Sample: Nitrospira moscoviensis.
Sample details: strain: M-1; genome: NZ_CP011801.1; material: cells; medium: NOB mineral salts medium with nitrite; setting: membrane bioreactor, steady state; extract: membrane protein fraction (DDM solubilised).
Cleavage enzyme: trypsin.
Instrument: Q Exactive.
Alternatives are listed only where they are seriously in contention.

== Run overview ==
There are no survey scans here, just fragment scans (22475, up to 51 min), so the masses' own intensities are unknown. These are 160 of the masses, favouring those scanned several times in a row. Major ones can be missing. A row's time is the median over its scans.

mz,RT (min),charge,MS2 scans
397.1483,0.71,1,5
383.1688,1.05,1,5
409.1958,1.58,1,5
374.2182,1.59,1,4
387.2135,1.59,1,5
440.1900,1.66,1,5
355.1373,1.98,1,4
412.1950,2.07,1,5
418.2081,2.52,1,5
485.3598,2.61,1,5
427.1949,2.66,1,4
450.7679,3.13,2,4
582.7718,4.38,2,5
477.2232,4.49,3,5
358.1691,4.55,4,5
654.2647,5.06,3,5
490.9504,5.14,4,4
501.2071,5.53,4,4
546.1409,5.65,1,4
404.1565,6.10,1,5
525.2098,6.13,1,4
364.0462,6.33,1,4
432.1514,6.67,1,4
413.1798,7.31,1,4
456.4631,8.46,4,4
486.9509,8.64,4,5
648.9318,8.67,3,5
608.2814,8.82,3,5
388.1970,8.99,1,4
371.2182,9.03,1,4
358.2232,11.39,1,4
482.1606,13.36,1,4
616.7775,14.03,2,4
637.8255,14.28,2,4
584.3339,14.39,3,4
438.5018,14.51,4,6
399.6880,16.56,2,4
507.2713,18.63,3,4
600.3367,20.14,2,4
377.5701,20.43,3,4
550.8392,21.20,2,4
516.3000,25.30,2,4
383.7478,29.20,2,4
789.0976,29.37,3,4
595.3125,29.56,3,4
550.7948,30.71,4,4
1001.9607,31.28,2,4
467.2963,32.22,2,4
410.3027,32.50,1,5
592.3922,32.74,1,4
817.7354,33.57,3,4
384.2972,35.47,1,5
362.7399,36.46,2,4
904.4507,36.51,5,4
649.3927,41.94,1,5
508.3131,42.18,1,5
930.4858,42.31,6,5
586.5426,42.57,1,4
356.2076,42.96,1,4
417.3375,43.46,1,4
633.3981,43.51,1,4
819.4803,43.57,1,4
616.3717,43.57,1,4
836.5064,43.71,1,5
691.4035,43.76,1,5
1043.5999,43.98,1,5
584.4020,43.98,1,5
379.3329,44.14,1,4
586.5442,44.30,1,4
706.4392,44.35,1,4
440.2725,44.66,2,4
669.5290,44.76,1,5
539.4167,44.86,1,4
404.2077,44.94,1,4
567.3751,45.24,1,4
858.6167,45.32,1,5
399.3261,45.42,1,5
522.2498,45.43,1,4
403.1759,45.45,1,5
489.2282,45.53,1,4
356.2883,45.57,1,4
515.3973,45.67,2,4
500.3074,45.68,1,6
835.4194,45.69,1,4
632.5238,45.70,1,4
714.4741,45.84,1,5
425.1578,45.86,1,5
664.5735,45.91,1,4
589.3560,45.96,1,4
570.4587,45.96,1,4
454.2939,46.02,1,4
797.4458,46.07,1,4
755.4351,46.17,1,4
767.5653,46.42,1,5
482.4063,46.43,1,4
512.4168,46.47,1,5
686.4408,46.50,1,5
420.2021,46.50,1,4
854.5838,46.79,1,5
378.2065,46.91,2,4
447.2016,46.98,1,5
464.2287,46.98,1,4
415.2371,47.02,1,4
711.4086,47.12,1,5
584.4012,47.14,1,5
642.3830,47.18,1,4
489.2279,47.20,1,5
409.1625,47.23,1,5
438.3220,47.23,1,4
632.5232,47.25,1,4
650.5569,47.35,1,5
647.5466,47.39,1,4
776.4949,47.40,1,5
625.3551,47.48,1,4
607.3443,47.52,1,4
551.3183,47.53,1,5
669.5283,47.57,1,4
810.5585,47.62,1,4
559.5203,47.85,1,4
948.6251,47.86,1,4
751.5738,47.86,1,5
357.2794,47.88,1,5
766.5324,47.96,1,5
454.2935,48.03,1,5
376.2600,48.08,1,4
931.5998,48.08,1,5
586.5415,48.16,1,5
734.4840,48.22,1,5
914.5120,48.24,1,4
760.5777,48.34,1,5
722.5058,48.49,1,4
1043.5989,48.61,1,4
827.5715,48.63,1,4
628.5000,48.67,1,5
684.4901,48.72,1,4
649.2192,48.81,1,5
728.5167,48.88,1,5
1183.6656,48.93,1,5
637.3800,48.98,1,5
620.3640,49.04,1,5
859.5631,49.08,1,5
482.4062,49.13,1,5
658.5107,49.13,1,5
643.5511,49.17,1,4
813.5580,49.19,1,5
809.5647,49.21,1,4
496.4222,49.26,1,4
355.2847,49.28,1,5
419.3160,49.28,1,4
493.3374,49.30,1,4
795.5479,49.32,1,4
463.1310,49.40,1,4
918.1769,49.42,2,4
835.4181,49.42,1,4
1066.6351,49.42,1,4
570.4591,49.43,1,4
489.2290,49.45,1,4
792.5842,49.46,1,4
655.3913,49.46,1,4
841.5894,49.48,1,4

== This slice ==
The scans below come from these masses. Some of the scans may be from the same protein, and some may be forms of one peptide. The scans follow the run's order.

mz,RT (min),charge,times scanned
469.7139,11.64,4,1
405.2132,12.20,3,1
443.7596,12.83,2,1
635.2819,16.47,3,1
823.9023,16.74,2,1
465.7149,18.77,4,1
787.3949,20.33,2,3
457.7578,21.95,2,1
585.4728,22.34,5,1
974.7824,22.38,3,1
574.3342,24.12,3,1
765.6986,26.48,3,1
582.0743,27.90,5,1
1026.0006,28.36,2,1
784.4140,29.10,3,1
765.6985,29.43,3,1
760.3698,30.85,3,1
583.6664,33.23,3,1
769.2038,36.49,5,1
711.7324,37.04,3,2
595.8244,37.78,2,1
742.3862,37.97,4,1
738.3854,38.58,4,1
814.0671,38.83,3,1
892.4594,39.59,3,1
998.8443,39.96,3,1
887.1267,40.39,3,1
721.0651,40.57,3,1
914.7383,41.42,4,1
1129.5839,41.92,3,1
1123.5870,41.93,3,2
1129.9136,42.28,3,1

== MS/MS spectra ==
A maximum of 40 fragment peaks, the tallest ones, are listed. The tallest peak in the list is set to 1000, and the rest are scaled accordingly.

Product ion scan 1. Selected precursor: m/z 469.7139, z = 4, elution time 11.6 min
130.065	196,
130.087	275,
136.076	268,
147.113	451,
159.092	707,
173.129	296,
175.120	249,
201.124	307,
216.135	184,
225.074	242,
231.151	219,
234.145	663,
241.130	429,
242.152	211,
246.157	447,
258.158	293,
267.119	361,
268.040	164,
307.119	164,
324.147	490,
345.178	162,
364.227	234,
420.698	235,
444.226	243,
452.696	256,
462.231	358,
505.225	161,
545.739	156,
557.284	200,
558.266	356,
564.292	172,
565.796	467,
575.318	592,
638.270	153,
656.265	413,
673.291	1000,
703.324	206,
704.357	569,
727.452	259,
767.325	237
Sequences that fit:
  TREGNDLWHEM[Oxidation]QESK	99%
Fragment annotation:
b6	673.291
imm. W	159.092
y2	234.145
int. WH	324.147
y1	147.113
b2-NH3	241.130
b6-NH3	656.265
b5	558.266
b2	258.158
y1-NH3	130.087
y7++	452.696
b4	444.226
y6	767.325
y7-CH4SO++	420.698
y6-CH4SO	703.324
y2-H2O	216.135
y3-H2O	345.178
b12+++	505.225
y8++	545.739
y5	638.270

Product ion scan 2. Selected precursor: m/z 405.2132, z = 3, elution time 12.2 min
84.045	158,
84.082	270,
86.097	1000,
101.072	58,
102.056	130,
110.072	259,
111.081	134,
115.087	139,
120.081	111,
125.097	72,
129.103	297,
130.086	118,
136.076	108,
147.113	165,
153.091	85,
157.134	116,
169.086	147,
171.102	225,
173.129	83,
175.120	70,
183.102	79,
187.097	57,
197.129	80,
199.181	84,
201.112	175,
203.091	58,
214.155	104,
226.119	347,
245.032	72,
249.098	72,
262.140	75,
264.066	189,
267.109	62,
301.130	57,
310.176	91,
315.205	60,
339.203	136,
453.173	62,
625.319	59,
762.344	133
Sequences that fit:
  PQIIGEEHYK	99%
Fragment annotation:
imm. L/I	86.097
b2	226.119
y1-H2O	129.103
imm. K-NH3	84.082
imm. H	110.072
y1	147.113
imm. E-H2O	84.045
b3	339.203
y6	762.344
imm. E	102.056
y1-NH3	130.086
imm. Y	136.076
y2	310.176
int. EH-H2O	249.098
int. GEEH	453.173
int. EH	267.109
imm. Q	101.072
int. HY	301.130

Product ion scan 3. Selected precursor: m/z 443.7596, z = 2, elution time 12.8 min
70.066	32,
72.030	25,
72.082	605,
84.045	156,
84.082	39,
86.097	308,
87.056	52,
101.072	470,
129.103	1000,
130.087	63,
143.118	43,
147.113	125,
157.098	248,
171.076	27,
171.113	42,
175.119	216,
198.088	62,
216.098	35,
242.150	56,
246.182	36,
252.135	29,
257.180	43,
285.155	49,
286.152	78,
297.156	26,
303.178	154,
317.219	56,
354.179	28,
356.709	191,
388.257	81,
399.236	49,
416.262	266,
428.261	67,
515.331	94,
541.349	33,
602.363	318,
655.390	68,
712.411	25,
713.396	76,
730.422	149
Sequences that fit:
  GVQSVLQR	99%
Fragment annotation:
a2	129.103
imm. V	72.082
imm. Q	101.072
y5	602.363
imm. L/I	86.097
y3	416.262
b2	157.098
y1	175.119
y6-H2O++	356.709
imm. Q-NH3	84.045
y2	303.178
y6	730.422
y4	515.331
y2-NH3	286.152
y6-NH3	713.396
int. QS-H2O	198.088
int. LQ	242.150
y3-NH3	399.236
b3	285.155
int. QS	216.098
b4-H2O	354.179

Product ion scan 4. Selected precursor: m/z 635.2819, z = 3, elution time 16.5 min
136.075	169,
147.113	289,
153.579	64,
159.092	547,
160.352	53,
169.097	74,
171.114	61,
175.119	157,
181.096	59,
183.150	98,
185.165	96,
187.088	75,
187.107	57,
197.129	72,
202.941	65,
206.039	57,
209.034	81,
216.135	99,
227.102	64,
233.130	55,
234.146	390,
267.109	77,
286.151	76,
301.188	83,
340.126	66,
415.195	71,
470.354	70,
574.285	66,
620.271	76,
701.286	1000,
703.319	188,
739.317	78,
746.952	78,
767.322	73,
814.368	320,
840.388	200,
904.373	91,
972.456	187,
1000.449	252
Against scan 1, the neutral mass is about 28.00 Da heavier. The peaks in common include scan 1's y1, y2 and y6. Moved by the same mass: that scan's b2 to 286.151, b6 to 701.286.
Sequences that fit:
  [Formyl]-TREGNDLWHEM[Oxidation]QESK	85%
Fragment annotation:
b6	701.286
imm. W	159.092
y2	234.146
b7	814.368
y1	147.113
b8	1000.449
y7-CH4SO	840.388
a8	972.456
y2-H2O	216.135
y7	904.373
int. HE	267.109
y5-H2O	620.271
b2	286.151
y6	767.322
b3	415.195
y5-CH4SO	574.285

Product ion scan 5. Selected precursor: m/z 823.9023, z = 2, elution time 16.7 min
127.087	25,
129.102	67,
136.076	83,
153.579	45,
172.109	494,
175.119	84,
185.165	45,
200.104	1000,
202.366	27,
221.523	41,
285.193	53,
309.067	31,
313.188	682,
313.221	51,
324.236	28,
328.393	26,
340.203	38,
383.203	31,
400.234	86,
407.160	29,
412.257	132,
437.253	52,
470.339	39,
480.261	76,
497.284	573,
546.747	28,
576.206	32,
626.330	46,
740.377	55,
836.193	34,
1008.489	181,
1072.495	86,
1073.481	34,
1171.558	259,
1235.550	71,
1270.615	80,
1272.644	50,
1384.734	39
Sequences that fit:
  [Carbamidomethyl]-AALVYGQM[Oxidation]NEPPGAR	75%
Fragment annotation:
b2	200.104
b3	313.188
y5	497.284
a2	172.109
y11-CH4SO	1171.558
y10-CH4SO	1008.489
b4	412.257
y10	1072.495
y4	400.234
y1	175.119
imm. Y	136.076
y12-CH4SO	1270.615
y5-NH3	480.261
y11	1235.550
y7	740.377
a3	285.193
y6	626.330
y4-NH3	383.203

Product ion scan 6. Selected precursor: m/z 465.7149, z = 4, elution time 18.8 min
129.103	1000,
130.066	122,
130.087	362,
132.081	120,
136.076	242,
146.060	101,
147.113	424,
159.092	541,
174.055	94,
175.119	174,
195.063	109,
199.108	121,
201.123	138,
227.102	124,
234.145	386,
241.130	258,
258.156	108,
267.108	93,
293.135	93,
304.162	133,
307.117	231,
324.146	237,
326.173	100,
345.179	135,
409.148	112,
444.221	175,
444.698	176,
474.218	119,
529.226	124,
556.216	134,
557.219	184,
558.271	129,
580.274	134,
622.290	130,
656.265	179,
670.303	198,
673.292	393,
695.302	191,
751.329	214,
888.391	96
Compared with scan 1, this peptide measures about 16.00 Da lighter. Shared peaks include that scan's b2, b4, b6, y1 and y2. Moved by the same mass, divided by the ion's charge: scan 1's y6 to 751.329, y7++ to 444.698.
Sequences that fit:
  TREGNDLWHEMQESK	99%
Fragment annotation:
y1-H2O	129.103
imm. W	159.092
y1	147.113
b6	673.292
y2	234.145
y1-NH3	130.087
b2-NH3	241.130
int. WH	324.146
y6	751.329
b6-NH3	656.265
y7++	444.698
b4	444.221
y3-H2O	345.179
y5	622.290
y8-NH3++	529.226
y4-NH3	474.218
b2	258.156
y7	888.391
int. HE	267.108

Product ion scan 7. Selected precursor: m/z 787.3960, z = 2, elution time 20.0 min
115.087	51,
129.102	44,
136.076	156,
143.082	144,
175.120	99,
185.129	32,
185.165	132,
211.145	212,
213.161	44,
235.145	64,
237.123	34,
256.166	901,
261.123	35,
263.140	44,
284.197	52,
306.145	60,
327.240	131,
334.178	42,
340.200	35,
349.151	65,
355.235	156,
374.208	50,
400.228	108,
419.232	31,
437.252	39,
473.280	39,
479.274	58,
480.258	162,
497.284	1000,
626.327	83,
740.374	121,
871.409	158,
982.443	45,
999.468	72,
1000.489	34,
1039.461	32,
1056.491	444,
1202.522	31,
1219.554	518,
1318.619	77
Sequences that fit:
  AALVYGQMNEPPGAR	99%
Fragment annotation:
y5	497.284
b3	256.166
y11	1219.554
y10	1056.491
y5-NH3	480.258
y8	871.409
imm. Y	136.076
b4	355.235
b2	143.082
int. LV-CO	185.165
a4	327.240
y7	740.374
y4	400.228
y1	175.120
y6	626.327
y12	1318.619
y9	999.468
int. YGQ	349.151
int. VY-CO	235.145
int. ALV	284.197
a2	115.087
y9-NH3	982.443
int. VY	263.140
int. LV	213.161
int. AL	185.129
y10-NH3	1039.461
y11-NH3	1202.522

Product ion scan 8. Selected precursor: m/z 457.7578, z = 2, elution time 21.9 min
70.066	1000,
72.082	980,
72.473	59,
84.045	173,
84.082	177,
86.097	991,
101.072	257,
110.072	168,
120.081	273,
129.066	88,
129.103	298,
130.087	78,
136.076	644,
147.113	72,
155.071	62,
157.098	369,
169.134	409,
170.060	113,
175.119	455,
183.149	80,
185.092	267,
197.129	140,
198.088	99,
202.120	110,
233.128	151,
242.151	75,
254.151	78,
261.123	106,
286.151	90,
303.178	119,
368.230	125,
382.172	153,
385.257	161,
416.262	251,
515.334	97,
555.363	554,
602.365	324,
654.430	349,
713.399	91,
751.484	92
Compared with scan 3, this peptide measures about 28.00 Da heavier. Recurring here: scan 3's y1, y2, y3, y4 and y5. Shifted by that mass: that scan's b2 to 185.092.
Sequences that fit:
  [Formyl]-GVQSVLQR	85%
Fragment annotation:
imm. L/I	86.097
imm. V	72.082
y1	175.119
a2	157.098
y5	602.365
b2	185.092
imm. Q	101.072
y3	416.262
imm. Q-NH3	84.045
b4-H2O	382.172
y2	303.178
y4	515.334
y6-NH3	713.399
y2-NH3	286.151
int. LQ	242.151

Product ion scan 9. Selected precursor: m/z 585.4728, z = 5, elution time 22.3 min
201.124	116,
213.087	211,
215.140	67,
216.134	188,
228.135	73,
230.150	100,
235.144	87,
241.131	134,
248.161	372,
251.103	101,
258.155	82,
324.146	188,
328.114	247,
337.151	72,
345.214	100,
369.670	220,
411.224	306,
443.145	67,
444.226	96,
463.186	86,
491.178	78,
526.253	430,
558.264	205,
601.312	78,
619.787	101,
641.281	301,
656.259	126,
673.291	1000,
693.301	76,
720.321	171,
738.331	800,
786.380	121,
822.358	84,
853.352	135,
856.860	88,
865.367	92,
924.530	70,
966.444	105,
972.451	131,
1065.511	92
Sequences that fit:
  TREGNDLWHEM[Oxidation]QESKVIDPDDYTK with an M+1 precursor	99%
Fragment annotation:
b6	673.291
y6	738.331
y4	526.253
y2	248.161
y3	411.224
y5	641.281
int. DPD	328.114
y6++	369.670
int. DP	213.087
b5	558.264
int. SK	216.134
int. WH	324.146
y6-H2O	720.321
y7	853.352
b2-NH3	241.131
b8	972.451
b6-NH3	656.259
b7	786.380
y8	966.444
b10++	619.787
y2-H2O	230.150
b4	444.226
b14++	865.367
y9	1065.511
b14-NH3++	856.860
b2	258.155
int. PDDY	491.178
b11++	693.301
b6++	337.151
int. DPDD	443.145

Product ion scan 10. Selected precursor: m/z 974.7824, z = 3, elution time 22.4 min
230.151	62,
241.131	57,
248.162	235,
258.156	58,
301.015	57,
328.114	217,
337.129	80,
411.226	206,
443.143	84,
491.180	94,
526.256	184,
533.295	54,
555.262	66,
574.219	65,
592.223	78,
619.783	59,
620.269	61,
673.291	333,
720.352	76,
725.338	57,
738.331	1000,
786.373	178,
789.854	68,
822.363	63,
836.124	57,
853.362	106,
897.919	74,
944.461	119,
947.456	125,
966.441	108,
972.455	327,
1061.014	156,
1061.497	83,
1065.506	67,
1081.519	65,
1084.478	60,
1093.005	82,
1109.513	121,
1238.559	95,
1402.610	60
Sequences that fit:
  TREGNDLWHEM[Oxidation]QESKVIDPDDYTK	99%
Fragment annotation:
y6	738.331
b6	673.291
b8	972.455
y2	248.162
int. DPD	328.114
y3	411.226
y4	526.256
b7	786.373
b9	1109.513
a8	944.461
y8	966.441
y7	853.362
b10	1238.559
int. PDDY	491.180
int. DPDD	443.143
b18++	1093.005
int. PDDYT	592.223
y9	1065.506
b9++	555.262
a9	1081.519
y2-H2O	230.151
b18-NH3++	1084.478
y23-NH3++	1402.610
b10++	619.783
b2	258.156
b2-NH3	241.131

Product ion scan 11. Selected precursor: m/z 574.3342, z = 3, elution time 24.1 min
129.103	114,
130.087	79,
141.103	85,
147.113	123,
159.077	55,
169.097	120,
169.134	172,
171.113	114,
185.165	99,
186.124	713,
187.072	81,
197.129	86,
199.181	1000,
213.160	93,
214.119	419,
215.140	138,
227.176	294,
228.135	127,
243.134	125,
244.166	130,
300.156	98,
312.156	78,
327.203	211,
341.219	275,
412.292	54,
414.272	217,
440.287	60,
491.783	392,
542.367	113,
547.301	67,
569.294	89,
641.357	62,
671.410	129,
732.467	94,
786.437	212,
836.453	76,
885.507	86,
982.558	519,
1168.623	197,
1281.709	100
Sequences that fit:
  LINVLGEPVDEKGPIK	99%
Fragment annotation:
a2	199.181
int. KG	186.124
y9	982.558
int. NV	214.119
y9++	491.783
b2	227.176
b3	341.219
y4	414.272
y7	786.437
y6-H2O++	327.203
y11	1168.623
int. PV-CO	169.134
y6	671.410
int. IN	228.135
y1	147.113
y1-H2O	129.103
int. LG	171.113
y5	542.367
y12	1281.709
int. VL-CO	185.165
int. LGE	300.156
int. VL	213.160
int. PVDEK	569.294
y8	885.507
int. PV	197.129
int. GE	187.072
y1-NH3	130.087
int. PVD	312.156
y10-H2O++	547.301
y12++	641.357
b4	440.287
int. GE-CO	159.077
a4	412.292

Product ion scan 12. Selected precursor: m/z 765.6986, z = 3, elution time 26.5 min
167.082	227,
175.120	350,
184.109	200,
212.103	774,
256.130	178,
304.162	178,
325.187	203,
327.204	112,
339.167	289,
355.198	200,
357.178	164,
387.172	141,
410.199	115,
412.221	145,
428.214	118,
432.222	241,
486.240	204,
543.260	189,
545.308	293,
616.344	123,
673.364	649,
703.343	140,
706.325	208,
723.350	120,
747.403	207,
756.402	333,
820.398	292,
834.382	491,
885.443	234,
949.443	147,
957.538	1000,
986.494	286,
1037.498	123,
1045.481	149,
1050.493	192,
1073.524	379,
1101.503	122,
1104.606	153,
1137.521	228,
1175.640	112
Sequences that fit:
  MPSAVGYQPNLSTEM[Oxidation]GALQER	99%
Fragment annotation:
int. PN	212.103
y6	673.364
b8	834.382
y20-H2O++	1073.524
y1	175.120
y7-CH4SO	756.402
y4	545.308
y7	820.398
y9-CH4SO	986.494
y3	432.222
y8-CH4SO	885.443
y10	1137.521
b7	706.325
b5	486.240
int. PNL	325.187
int. PSAV	355.198
int. PN-CO	184.109
y9	1050.493
b6	543.260
y2	304.162
int. PSA	256.130
b10	1045.481
y8	949.443
int. PNLS	412.221
b4	387.172
y5	616.344

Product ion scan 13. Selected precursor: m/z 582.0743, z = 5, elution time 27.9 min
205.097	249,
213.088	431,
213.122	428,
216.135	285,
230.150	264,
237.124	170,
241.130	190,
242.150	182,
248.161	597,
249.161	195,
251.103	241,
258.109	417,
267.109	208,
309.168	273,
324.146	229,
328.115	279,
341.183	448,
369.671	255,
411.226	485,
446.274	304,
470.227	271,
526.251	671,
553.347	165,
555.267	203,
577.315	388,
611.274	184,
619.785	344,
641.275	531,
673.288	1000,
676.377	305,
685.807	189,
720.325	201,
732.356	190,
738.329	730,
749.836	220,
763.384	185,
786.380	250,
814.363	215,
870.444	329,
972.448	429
Against scan 10, the neutral mass is about 15.99 Da lighter. Shared peaks include that scan's b7, b8, b9++, b10++, y2, y3, y4 and y6.
Sequences that fit:
  TREGNDLWHEMQESKVIDPDDYTK	90%
Fragment annotation:
b6	673.288
y6	738.329
y4	526.251
y2	248.161
y5	641.275
y3	411.226
int. DP	213.088
b8	972.448
int. QE	258.109
b10++	619.785
int. SK	216.135
int. DPD	328.115
y2-H2O	230.150
y6++	369.671
b7	786.380
int. WH	324.146
int. HE	267.109
b9++	555.267
y6-H2O	720.325
b2-NH3	241.130
b10-NH3++	611.274

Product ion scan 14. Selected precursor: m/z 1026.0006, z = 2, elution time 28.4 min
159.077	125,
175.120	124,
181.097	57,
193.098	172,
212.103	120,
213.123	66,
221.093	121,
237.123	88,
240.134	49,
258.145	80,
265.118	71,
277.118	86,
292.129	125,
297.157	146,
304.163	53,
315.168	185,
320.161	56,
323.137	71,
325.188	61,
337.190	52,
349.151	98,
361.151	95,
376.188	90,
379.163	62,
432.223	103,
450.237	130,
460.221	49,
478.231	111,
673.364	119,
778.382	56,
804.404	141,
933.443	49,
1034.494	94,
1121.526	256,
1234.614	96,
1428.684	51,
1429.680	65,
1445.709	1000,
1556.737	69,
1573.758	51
Relative to scan 12, the neutral mass is about 244.09 Da lighter. The peaks in common include that scan's y1, y2, y3 and y6.
Sequences that fit:
  SAVGYQPNLSTEMGALQER	99%
Fragment annotation:
y13	1445.709
y10	1121.526
b4	315.168
int. GY-CO	193.098
b4-H2O	297.157
y7	804.404
a5	450.237
b2	159.077
int. YQ	292.129
y1	175.120
int. GY	221.093
int. PN	212.103
y6	673.364
b5	478.231
y3	432.223
int. GYQ	349.151
y11	1234.614
y9	1034.494
b3	258.145
y14-NH3	1556.737
y13-NH3 13C	1429.680
int. PNL	325.188
int. VGY	320.161
y14-H2O++	778.382
y2	304.163
y13-NH3	1428.684
y14	1573.758
y8	933.443
b3-H2O	240.134
b5-H2O	460.221

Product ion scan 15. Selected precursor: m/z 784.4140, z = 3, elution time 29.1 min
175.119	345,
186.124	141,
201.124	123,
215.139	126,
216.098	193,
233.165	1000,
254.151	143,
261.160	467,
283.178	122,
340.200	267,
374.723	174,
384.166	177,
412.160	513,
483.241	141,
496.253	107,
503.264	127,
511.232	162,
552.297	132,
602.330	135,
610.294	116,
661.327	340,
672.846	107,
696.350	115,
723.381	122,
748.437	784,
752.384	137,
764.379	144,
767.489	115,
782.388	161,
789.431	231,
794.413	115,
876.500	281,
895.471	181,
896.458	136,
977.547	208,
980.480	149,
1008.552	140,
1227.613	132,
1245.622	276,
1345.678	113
Sequences that fit:
  FLSQPFHVAEAFTGAPGK[Carbamidomethyl]YVK	30%
  FLSQPFHVAEAFTGAPGKYVK[Carbamidomethyl]	5%
The site of the modification is ambiguous.
Fragment annotation (top candidate):
a2	233.165
y6	748.437
b2	261.160
y8	876.500
int. PGK[Carbamidomethyl]	340.200
y9	977.547
y6++	374.723
int. PGK[Carbamidomethyl]YV	602.330
int. PFHVA	552.297
b11	1227.613
int. PGK[Carbamidomethyl]Y	503.264

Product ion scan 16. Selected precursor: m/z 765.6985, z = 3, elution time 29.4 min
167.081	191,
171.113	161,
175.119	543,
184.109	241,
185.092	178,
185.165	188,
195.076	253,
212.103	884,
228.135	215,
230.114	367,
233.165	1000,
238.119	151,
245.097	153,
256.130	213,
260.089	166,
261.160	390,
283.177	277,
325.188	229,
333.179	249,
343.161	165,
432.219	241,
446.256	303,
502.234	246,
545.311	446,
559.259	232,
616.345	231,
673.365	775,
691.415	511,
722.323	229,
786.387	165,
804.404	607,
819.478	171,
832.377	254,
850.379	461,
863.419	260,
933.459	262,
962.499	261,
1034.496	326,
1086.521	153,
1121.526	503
Same precursor as scan 12, but 3 min later. A modification may sit on another residue here, which would move the fragments between the two sites. Recurring here: scan 12's y1, y3, y4, y5 and y6.
Sequences that fit:
  M[Oxidation]PSAVGYQPNLSTEMGALQER	99%
Fragment annotation:
int. PN	212.103
y6	673.365
y7	804.404
y1	175.119
y10	1121.526
b8	850.379
y4	545.311
y9	1034.496
y8	933.459
b8-H2O	832.377
b5	502.234
y3	432.219
int. PN-CO	184.109
b6	559.259
y5	616.345
b7	722.323
int. PNL	325.188
int. NL	228.135
int. PSA	256.130
int. PS-H2O	167.081
int. PS	185.092
y7-H2O	786.387
int. AV	171.113
b2	245.097
int. PSA-H2O	238.119

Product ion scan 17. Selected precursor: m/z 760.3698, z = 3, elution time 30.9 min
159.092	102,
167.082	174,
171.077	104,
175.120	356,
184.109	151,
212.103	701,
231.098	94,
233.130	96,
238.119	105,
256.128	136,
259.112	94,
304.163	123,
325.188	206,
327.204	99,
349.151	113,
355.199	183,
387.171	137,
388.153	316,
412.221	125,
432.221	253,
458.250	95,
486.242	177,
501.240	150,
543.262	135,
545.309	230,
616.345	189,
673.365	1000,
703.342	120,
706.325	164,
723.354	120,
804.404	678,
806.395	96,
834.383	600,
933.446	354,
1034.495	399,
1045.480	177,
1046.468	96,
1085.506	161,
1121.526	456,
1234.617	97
Compared with scan 16, this peptide measures about 15.99 Da lighter. The peaks in common include scan 16's y3, y4, y5, y6, y7, y8, y9 and y10. Moved by the same mass: that scan's b5 to 486.242, b6 to 543.262, b7 to 706.325, b8 to 834.383.
Sequences that fit:
  MPSAVGYQPNLSTEMGALQER	99%
Fragment annotation:
y6	673.365
int. PN	212.103
y7	804.404
b8	834.383
y10	1121.526
y9	1034.495
y1	175.120
y8	933.446
y3	432.221
y4	545.309
int. PNL	325.188
y5	616.345
int. PSAV	355.199
b5	486.242
b10	1045.480
b7	706.325
int. PN-CO	184.109
b4	387.171
int. PSA	256.128
b6	543.262
int. PNLS	412.221
y2	304.163
y13++	723.354
int. GYQ	349.151
int. PSA-H2O	238.119
y11	1234.617
int. TE	231.098

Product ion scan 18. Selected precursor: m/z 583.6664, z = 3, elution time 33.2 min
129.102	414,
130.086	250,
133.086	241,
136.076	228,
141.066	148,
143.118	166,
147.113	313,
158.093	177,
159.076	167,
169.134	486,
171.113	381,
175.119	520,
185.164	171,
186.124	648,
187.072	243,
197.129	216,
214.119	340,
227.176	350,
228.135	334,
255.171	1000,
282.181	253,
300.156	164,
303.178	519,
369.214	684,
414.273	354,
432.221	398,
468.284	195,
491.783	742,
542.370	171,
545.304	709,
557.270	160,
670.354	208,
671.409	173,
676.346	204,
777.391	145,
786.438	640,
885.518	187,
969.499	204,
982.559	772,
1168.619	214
Relative to scan 11, the neutral mass is about 28.00 Da heavier. The peaks in common include that scan's y1, y4, y5, y6, y7, y9, y9++ and y11. Moved by the same mass: that scan's b2 to 255.171, b3 to 369.214, b4 to 468.284.
Sequences that fit:
  [Formyl]-LINVLGEPVDEKGPIK	85%
Fragment annotation:
b2	255.171
y9	982.559
y9++	491.783
b3	369.214
int. KG	186.124
y7	786.438
int. PV-CO	169.134
y1-H2O	129.102
int. LG	171.113
y4	414.273
a2	227.176
int. NV	214.119
int. IN	228.135
y1	147.113
y1-NH3	130.086
int. GE	187.072
int. PV	197.129
y11	1168.619
b4	468.284
y6	671.409
y5	542.370
int. GE-CO	159.076
int. LG-CO	143.118
int. LGE	300.156

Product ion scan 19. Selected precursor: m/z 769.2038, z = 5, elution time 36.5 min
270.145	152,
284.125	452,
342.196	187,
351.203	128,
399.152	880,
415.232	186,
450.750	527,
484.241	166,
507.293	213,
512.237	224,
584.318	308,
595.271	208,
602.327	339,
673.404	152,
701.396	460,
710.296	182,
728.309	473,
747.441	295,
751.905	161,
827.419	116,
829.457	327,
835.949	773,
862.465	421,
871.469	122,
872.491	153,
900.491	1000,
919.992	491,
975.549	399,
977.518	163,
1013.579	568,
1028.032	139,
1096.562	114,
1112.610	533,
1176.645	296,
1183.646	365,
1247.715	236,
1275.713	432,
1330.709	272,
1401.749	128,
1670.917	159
Sequences that fit:
  RGSITSVQAIYVPADDLTDPAPATAFAHLDATTVLSR with an M+1 precursor	99%
Fragment annotation:
b9	900.491
int. PADD	399.152
y16++	835.949
b10	1013.579
y10	1112.610
b9++	450.750
y18++	919.992
b7	701.396
int. PAD	284.125
b12	1275.713
y8	862.465
y9	975.549
y11	1183.646
b6	602.327
b8	829.457
b6-H2O	584.318
b11	1176.645
y7	747.441
y12	1330.709
a12	1247.715
int. PADDL	512.237
b10++	507.293
b7-H2O++	342.196
b8++	415.232
y19++	977.518
y14++	751.905
int. PAT	270.145
a7	673.404
y20++	1028.032
b7++	351.203
y13	1401.749
y17++	871.469

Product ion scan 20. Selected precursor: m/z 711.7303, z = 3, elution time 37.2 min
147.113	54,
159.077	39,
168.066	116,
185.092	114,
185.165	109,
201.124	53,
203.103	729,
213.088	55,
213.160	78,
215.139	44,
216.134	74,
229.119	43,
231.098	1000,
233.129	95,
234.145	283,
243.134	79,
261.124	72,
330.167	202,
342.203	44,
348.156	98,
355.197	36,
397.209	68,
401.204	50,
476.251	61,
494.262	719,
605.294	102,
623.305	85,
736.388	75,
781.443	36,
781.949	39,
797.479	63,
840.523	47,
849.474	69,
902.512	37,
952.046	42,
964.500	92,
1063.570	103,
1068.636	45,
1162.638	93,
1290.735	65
Sequences that fit:
  TEVLETGIKVVDLLEPYSK	99%
Fragment annotation:
b2	231.098
a2	203.103
y4	494.262
y2	234.145
b3	330.167
int. VL-CO	185.165
y9	1063.570
y5-H2O	605.294
int. PYS	348.156
int. PY-CO	233.129
y10	1162.638
y8	964.500
y5	623.305
int. LE	243.134
int. VL	213.160
y6	736.388
y2-H2O	216.134
int. PY	261.124
y7	849.474
y3	397.209
y11	1290.735
y4-H2O	476.251
b2-H2O	213.088
y1	147.113
int. EV-CO	201.124
int. LETG	401.204
int. LE-CO	215.139
int. EVL	342.203
int. EV	229.119
y17++	952.046
y14++ 13C	781.949
int. TG	159.077
y16++	902.512
y14++	781.443

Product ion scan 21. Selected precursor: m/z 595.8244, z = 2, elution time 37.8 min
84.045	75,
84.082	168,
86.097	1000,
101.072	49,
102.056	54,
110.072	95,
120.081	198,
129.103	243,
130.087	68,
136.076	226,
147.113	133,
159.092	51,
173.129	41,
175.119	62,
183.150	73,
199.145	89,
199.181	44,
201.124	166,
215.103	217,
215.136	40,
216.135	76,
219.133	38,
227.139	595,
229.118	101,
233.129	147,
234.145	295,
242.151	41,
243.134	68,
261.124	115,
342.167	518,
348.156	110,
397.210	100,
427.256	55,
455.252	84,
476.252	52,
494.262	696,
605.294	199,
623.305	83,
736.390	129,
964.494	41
Relative to scan 20, this peptide measures about 942.53 Da lighter. Shared peaks include that scan's y1, y2, y3, y4, y5, y6 and y8.
Sequences that fit:
  [Formyl]-VVDLLEPYSK	90%
Fragment annotation:
imm. L/I	86.097
y4	494.262
b2	227.139
b3	342.167
y2	234.145
y1-H2O	129.103
imm. Y	136.076
int. VD	215.103
y5-H2O	605.294
imm. K-NH3	84.082
int. DL-CO	201.124
int. PY-CO	233.129
y1	147.113
y6	736.390
int. PY	261.124
int. PYS	348.156
int. DL	229.118
y3	397.210
a2	199.145
b4	455.252
y5	623.305
y2-H2O	216.135
imm. E-H2O	84.045
y1-NH3	130.087
int. LE	243.134
a4	427.256
imm. E	102.056
y4-H2O	476.252
y8	964.494

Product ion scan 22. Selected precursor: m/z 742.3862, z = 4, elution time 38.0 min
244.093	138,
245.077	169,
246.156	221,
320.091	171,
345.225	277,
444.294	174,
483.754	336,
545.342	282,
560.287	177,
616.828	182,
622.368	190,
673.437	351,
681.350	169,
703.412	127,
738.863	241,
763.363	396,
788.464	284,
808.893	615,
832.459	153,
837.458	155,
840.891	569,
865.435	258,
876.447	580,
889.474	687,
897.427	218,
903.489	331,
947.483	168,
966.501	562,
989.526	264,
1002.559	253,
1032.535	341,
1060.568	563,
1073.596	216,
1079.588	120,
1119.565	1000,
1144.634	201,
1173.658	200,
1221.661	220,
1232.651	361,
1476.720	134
Sequences that fit:
  YKDLQDIIAILGM[Oxidation]DELSEDDKTVVAR	99%
Fragment annotation:
y10	1119.565
y15-CH4SO++	808.893
b7	876.447
y15++	840.891
b9	1060.568
b6	763.363
y11	1232.651
y6	673.437
y9	1032.535
y8	903.489
y7	788.464
y5	545.342
y3	345.225
b8	989.526
y16-CH4SO++	865.435
y13++	738.863
y2	246.156
y16++	897.427
b10	1173.658
y11++	616.828
y10++	560.287
y4	444.294
int. GM[Oxidation]D	320.091
int. DE	245.077
y12++	681.350
int. QD	244.093
y13	1476.720

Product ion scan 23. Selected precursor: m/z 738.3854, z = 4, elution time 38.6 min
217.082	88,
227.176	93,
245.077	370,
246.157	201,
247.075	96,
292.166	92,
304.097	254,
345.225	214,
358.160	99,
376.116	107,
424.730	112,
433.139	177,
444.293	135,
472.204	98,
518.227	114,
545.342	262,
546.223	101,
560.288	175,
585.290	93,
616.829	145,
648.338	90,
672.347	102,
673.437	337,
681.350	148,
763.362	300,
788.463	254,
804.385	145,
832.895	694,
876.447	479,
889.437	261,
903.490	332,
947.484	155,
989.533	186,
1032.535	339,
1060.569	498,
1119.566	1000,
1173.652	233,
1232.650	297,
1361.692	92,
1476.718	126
Compared with scan 22, the neutral mass is about 16.00 Da lighter. Shared peaks include that scan's y8, y9, y10, y10++, y11, y11++, y12++ and y13. Shifted by that mass, divided by the ion's charge: that scan's y15++ to 832.895, y16++ to 889.437.
Sequences that fit:
  YKDLQDIIAILGMDELSEDDKTVVAR	99%
Fragment annotation:
y10	1119.566
y15++	832.895
b9	1060.569
b7	876.447
int. DE	245.077
y9	1032.535
y6	673.437
y8	903.490
b6	763.362
y11	1232.650
y5	545.342
y16++	889.437
y7	788.463
int. GMD	304.097
b10	1173.652
y3	345.225
y2	246.157
b8	989.533
int. GMDE	433.139
y10++	560.288
y12++	681.350
y11++	616.829
y14++	804.385
y4	444.293
y13	1476.718
int. MDE	376.116
y12-H2O++	672.347
int. DEL	358.160
int. DLQD	472.204
int. MD	247.075
int. II	227.176
y12	1361.692
b2	292.166
b5	648.338
int. SE	217.082

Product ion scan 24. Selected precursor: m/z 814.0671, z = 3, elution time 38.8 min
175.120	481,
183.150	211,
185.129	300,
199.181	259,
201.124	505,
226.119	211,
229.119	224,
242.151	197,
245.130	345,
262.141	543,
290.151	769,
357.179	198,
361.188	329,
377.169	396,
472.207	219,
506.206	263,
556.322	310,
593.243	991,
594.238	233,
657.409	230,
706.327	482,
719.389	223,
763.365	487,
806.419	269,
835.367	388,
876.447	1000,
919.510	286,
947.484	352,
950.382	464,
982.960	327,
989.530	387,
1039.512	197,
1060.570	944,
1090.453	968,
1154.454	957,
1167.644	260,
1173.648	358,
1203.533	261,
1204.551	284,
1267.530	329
Relative to scan 22, this peptide measures about 526.34 Da lighter. The peaks in common include that scan's b6, b7, b8, b9 and b10. Moved by the same mass: that scan's y9 to 506.206 (y4 here), y10 to 593.243 (y5 here), y11 to 706.327 (y6 here), y13 to 950.382 (y8 here).
Sequences that fit:
  YKDLQDIIAILGM[Oxidation]DELSEDDK	99%
Fragment annotation:
b7	876.447
y5	593.243
y10-CH4SO	1090.453
y10	1154.454
b9	1060.570
y2	262.141
int. LS	201.124
b6	763.365
y6	706.327
y8	950.382
y3	377.169
y7	835.367
b8	989.530
b10	1173.648
y11	1267.530
int. IA	185.129
y4	506.206
y11-CH4SO	1203.533
int. DL	229.119
int. DLQD	472.207
int. DLQ	357.179
int. LQ	242.151

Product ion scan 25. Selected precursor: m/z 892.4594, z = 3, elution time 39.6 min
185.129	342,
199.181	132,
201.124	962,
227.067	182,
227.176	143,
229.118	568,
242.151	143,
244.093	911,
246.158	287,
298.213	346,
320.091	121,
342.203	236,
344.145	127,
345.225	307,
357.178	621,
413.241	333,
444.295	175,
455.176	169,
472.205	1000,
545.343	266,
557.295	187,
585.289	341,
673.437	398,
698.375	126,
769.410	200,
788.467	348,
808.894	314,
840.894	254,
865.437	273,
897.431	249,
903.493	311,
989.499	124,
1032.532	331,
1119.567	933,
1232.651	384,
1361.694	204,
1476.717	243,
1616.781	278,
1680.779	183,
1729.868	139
Relative to scan 22, the neutral mass is about 291.16 Da lighter. The peaks in common include that scan's y7, y8, y9, y10, y11, y13, y15++ and y16++. Moved by the same mass: scan 22's b6 to 472.205 (b4 here), b7 to 585.289 (b5 here), b8 to 698.375 (b6 here), b9 to 769.410 (b7 here).
Sequences that fit:
  DLQDIIAILGM[Oxidation]DELSEDDKTVVAR	99%
Fragment annotation:
b4	472.205
a2	201.124
y10	1119.567
int. QD	244.093
b3	357.178
b2	229.118
y6	673.437
y11	1232.651
y7	788.467
int. IIA	298.213
int. IA	185.129
b5	585.289
int. DIIA	413.241
y9	1032.532
y15-CH4SO++	808.894
y8	903.493
y3	345.225
y2	246.158
y15-CH4SO	1616.781
y16-CH4SO++	865.437
y5	545.343
y15++	840.894
y16++	897.431
y13	1476.717
int. DII	342.203
y12	1361.694
b7	769.410
a5	557.295
y15	1680.779
y4	444.295
b4-NH3	455.176
int. LQ	242.151
int. II	227.176
y16-CH4SO	1729.868
int. II-CO	199.181
b6	698.375
y18++	989.499
int. GM[Oxidation]D	320.091

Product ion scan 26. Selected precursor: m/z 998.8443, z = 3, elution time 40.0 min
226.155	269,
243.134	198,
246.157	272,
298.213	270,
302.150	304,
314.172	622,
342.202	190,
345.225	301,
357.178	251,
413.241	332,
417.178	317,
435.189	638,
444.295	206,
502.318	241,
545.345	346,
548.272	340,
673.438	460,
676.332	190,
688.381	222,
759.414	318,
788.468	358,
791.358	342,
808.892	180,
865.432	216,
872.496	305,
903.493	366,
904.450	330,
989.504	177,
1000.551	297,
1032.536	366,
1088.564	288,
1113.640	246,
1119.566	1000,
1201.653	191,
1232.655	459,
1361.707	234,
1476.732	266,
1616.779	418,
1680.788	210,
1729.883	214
Compared with scan 22, the neutral mass is about 28.00 Da heavier. The peaks in common include that scan's y5, y6, y7, y8, y9, y10, y11 and y13. Shifted by that mass: that scan's b6 to 791.358, b7 to 904.450, b9 to 1088.564, b10 to 1201.653.
Sequences that fit:
  [Formyl]-YKDLQDIIAILGM[Oxidation]DELSEDDKTVVAR	90%
Fragment annotation:
y10	1119.566
b3	435.189
y6	673.438
y11	1232.655
b14-NH3	1616.779
y8	903.493
y9	1032.536
y7	788.468
y5	545.345
b6	791.358
b4	548.272
int. DIIA	413.241
b7	904.450
b3-H2O	417.178
b2-H2O	302.150
y3	345.225
b9	1088.564
y2	246.157
int. IIA	298.213
y13	1476.732
int. DLQ	357.178
y12	1361.707
y15	1680.788
y4	444.295
int. EL	243.134
b10	1201.653
int. DII	342.202
b5	676.332
b14-NH3++	808.892
y18++	989.504

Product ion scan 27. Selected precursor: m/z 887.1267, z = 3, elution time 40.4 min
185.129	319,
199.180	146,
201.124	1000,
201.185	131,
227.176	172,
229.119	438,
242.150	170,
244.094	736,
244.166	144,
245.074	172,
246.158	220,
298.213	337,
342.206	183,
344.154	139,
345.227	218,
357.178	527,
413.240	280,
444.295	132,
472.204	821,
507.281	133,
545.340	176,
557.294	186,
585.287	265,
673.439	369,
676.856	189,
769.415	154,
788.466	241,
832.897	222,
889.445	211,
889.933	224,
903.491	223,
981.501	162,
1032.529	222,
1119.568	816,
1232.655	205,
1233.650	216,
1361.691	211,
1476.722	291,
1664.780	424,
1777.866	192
Compared with scan 25, the neutral mass is about 16.00 Da lighter. Shared peaks include scan 25's y6, y7, y8, y9, y10, y11, y12 and y13. Shifted by that mass, divided by the ion's charge: scan 25's y15 to 1664.780, y15++ to 832.897, y16++ to 889.445, y18++ to 981.501.
Sequences that fit:
  DLQDIIAILGMDELSEDDKTVVAR	99%
Fragment annotation:
a2	201.124
b4	472.204
y10	1119.568
int. QD	244.094
b3	357.178
b2	229.119
y15	1664.780
y6	673.439
int. IIA	298.213
int. IA	185.129
y13	1476.722
int. DIIA	413.240
b5	585.287
y7	788.466
y8	903.491
y15++	832.897
y9	1032.529
y2	246.158
y3	345.227
y11 13C	1233.650
y16++	889.445
y12	1361.691
y11	1232.655
y16	1777.866
a5	557.294
int. DII	342.206
y5	545.340
int. II	227.176
int. LQ	242.150
y18++	981.501
b7	769.415
int. II-CO	199.180
y4	444.295

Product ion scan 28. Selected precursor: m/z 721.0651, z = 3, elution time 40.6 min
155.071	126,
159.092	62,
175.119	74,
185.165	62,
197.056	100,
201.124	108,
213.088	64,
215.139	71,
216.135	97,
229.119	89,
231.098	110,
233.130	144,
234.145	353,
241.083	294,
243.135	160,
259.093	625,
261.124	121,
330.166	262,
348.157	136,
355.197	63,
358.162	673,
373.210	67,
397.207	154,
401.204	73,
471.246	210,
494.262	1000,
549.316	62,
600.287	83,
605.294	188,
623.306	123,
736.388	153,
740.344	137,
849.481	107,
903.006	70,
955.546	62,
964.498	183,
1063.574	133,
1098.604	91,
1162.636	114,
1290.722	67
Against scan 20, the neutral mass is about 28.00 Da heavier. The peaks in common include that scan's y4, y5, y6, y7, y8, y9, y10 and y11. Shifted by that mass: that scan's b3 to 358.162.
Sequences that fit:
  [Formyl]-TEVLETGIKVVDLLEPYSK	90%
Fragment annotation:
y4	494.262
b3	358.162
b2	259.093
y2	234.145
b2-H2O	241.083
a3	330.166
b4	471.246
y5-H2O	605.294
y8	964.498
int. LE	243.135
y3	397.207
y6	736.388
int. PY-CO	233.130
b7-H2O	740.344
int. PYS	348.157
y9	1063.574
y5	623.306
int. PY	261.124
y10	1162.636
a2	231.098
int. EV-CO	201.124
y7	849.481
y2-H2O	216.135
b10	1098.604
int. EV	229.119
b5	600.287
int. LETG	401.204
int. LE-CO	215.139
y11	1290.722

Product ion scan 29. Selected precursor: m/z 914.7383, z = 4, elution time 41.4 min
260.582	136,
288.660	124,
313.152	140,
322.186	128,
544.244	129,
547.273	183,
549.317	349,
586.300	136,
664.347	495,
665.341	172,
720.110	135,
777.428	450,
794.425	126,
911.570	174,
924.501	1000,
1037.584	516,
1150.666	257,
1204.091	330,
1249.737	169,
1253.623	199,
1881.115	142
Sequences that fit:
  LRVGLTGLTVAEYFRDEENQDVLLFIDNIFR	90%
Fragment annotation:
y7	924.501
y8	1037.584
y5	664.347
y6	777.428
y4	549.317
b21++	1204.091
y9	1150.666
b22++	1253.623
b9	911.570
y10	1249.737
y2	322.186

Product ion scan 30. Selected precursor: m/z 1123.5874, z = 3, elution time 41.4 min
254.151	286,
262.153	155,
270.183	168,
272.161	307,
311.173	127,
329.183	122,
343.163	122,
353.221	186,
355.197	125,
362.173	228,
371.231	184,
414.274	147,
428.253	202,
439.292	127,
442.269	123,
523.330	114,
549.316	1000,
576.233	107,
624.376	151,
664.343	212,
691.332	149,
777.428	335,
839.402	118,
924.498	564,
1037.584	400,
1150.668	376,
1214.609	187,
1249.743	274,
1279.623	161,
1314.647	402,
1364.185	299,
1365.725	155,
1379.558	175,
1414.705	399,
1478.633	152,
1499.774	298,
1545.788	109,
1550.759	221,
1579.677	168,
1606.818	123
Sequences that fit:
  VGLTGLTVAEYFRDEENQD[Dehydrated]VLLFIDNIFR	35%
  VGLTGLTVAEYFRD[Dehydrated]EENQDVLLFIDNIFR	30%
  VGLTGLTVAEYFRDEE[Dehydrated]NQDVLLFIDNIFR	10%
  VGLTGLTVAEYFRDE[Dehydrated]ENQDVLLFIDNIFR	10%
The site of the modification is ambiguous.
Fragment annotation (top candidate):
y4	549.316
y7	924.498
y21++	1314.647
y8	1037.584
y23++	1414.705
y9	1150.668
y6	777.428
int. GLT	272.161
y22++	1364.185
int. GLT-H2O	254.151
y10	1249.743
y5	664.343
b5	428.253
y19++	1214.609
b4-H2O	353.221
b4	371.231
b3	270.183
b7-H2O	624.376
y27++	1606.818
int. IDN	343.163
int. GLTG	329.183
b6-H2O	523.330

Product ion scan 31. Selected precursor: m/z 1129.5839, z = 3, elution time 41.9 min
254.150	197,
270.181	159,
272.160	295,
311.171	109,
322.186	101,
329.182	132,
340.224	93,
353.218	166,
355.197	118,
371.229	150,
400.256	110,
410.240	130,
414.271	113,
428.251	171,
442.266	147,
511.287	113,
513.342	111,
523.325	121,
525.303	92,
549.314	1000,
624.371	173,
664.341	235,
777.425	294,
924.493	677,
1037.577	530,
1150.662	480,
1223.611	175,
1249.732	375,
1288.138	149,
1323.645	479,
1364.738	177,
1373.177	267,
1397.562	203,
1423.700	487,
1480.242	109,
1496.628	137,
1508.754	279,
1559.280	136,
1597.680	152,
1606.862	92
Against scan 29, this peptide measures about 269.19 Da lighter. Recurring here: scan 29's y2, y4, y5, y6, y7, y8, y9 and y10.
Sequences that fit:
  VGLTGLTVAEYFRDEENQDVLLFIDNIFR	99%
Fragment annotation:
y4	549.314
y7	924.493
y8	1037.577
y23++	1423.700
y9	1150.662
y21++	1323.645
y10	1249.732
int. GLT	272.160
y6	777.425
y25++	1508.754
y22++	1373.177
y5	664.341
int. GLT-H2O	254.150
y19++	1223.611
b7-H2O	624.371
b5	428.251
b4-H2O	353.218
b3	270.181
b4	371.229
y26++	1559.280
int. GLTG	329.182
b5-H2O	410.240
b6-H2O	523.325
a5	400.256
y24++	1480.242
y2	322.186
y13	1606.862

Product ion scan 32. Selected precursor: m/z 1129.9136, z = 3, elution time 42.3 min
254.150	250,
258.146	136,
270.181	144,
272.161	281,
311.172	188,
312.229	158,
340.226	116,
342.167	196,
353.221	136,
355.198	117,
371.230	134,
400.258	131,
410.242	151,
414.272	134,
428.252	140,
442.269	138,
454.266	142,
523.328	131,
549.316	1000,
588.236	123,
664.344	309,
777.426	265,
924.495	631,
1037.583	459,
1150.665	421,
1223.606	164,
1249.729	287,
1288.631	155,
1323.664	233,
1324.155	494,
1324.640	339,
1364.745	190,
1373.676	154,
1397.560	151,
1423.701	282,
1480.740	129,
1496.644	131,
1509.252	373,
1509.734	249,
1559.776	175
Against scan 31, this peptide measures about 0.99 Da heavier. The peaks in common include that scan's b5, y4, y5, y6, y7, y8, y9 and y10. Shifted by that mass, divided by the ion's charge: scan 31's y21++ to 1324.155, y22++ to 1373.676, y24++ to 1480.740, y25++ to 1509.252, y26++ to 1559.776.
Sequences that fit:
  VGLTGLTVAEYFRDEEN[Deamidated]QDVLLFIDNIFR	55%
  VGLTGLTVAEYFRDEENQ[Deamidated]DVLLFIDNIFR	10%
The site of the modification is ambiguous.
Fragment annotation (top candidate):
y4	549.316
y7	924.495
y21++	1324.155
y8	1037.583
y9	1150.665
y25++	1509.252
y5	664.344
y10	1249.729
int. GLT	272.161
y6	777.426
int. GLT-H2O	254.150
y26++	1559.776
b22-H2O++	1223.606
y20++	1288.631
y22++	1373.676
b5-H2O	410.242
b3	270.181
b5	428.252
b4-H2O	353.221
b4	371.230
b6-H2O	523.328
a5	400.258
y24++	1480.740

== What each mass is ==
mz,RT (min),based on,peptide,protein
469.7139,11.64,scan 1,TREGNDLWHEM[Oxidation]QESK,atpD
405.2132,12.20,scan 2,PQIIGEEHYK,atpD
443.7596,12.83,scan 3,GVQSVLQR,atpD
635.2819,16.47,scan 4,[Formyl]-TREGNDLWHEM[Oxidation]QESK,atpD
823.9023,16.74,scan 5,[Carbamidomethyl]-AALVYGQM[Oxidation]NEPPGAR (uncertain),"atpD, if the peptide is right"
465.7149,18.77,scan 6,TREGNDLWHEMQESK,atpD
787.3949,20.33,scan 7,AALVYGQMNEPPGAR,atpD
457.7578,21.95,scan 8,[Formyl]-GVQSVLQR,atpD
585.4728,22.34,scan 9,TREGNDLWHEM[Oxidation]QESKVIDPDDYTK with an M+1 precursor,atpD
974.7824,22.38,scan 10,TREGNDLWHEM[Oxidation]QESKVIDPDDYTK,atpD
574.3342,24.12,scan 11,LINVLGEPVDEKGPIK,atpD
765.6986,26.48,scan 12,MPSAVGYQPNLSTEM[Oxidation]GALQER,atpD
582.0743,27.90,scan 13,TREGNDLWHEMQESKVIDPDDYTK,atpD
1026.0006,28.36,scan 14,SAVGYQPNLSTEMGALQER,atpD
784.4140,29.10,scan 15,FLSQPFHVAEAFTGAPGK[Carbamidomethyl]YVK (only a guess),"atpD, if the peptide is right"
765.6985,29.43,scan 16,M[Oxidation]PSAVGYQPNLSTEMGALQER,atpD
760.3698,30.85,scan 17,MPSAVGYQPNLSTEMGALQER,atpD
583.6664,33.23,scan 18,[Formyl]-LINVLGEPVDEKGPIK,atpD
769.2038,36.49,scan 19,RGSITSVQAIYVPADDLTDPAPATAFAHLDATTVLSR with an M+1 precursor,atpD
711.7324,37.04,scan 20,TEVLETGIKVVDLLEPYSK,atpD
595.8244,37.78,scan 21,[Formyl]-VVDLLEPYSK,atpD
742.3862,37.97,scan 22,YKDLQDIIAILGM[Oxidation]DELSEDDKTVVAR,atpD
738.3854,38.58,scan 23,YKDLQDIIAILGMDELSEDDKTVVAR,atpD
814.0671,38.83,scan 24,YKDLQDIIAILGM[Oxidation]DELSEDDK,atpD
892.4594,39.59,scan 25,DLQDIIAILGM[Oxidation]DELSEDDKTVVAR,atpD
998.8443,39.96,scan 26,[Formyl]-YKDLQDIIAILGM[Oxidation]DELSEDDKTVVAR,atpD
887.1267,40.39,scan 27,DLQDIIAILGMDELSEDDKTVVAR,atpD
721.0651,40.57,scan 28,[Formyl]-TEVLETGIKVVDLLEPYSK,atpD
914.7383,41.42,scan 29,LRVGLTGLTVAEYFRDEENQDVLLFIDNIFR,atpD
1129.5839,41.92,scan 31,VGLTGLTVAEYFRDEENQDVLLFIDNIFR,atpD
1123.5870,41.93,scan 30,VGLTGLTVAEYFRDEENQD[Dehydrated]VLLFIDNIFR (site uncertain),atpD
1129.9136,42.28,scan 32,VGLTGLTVAEYFRDEEN[Deamidated]QDVLLFIDNIFR (uncertain),"atpD, if the peptide is right"

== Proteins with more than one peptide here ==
- Scans 1, 2, 3, 4, 6, 7, 8, 9, 10, 11, 12, 13, 14, 16, 17, 18, 19, 20, 21, 22, 23, 24, 25, 26, 27, 28, 29, 30 and 31: 16 peptides of ATP synthase subunit beta (atpD, A0A0K2G7Z8). These scans cover residues 96-111, 132-150, 192-215, 218-263, 278-298, 304-340, 363-372 and 376-409 of its 480 residues. Scans 5, 15 and 32 may belong here too.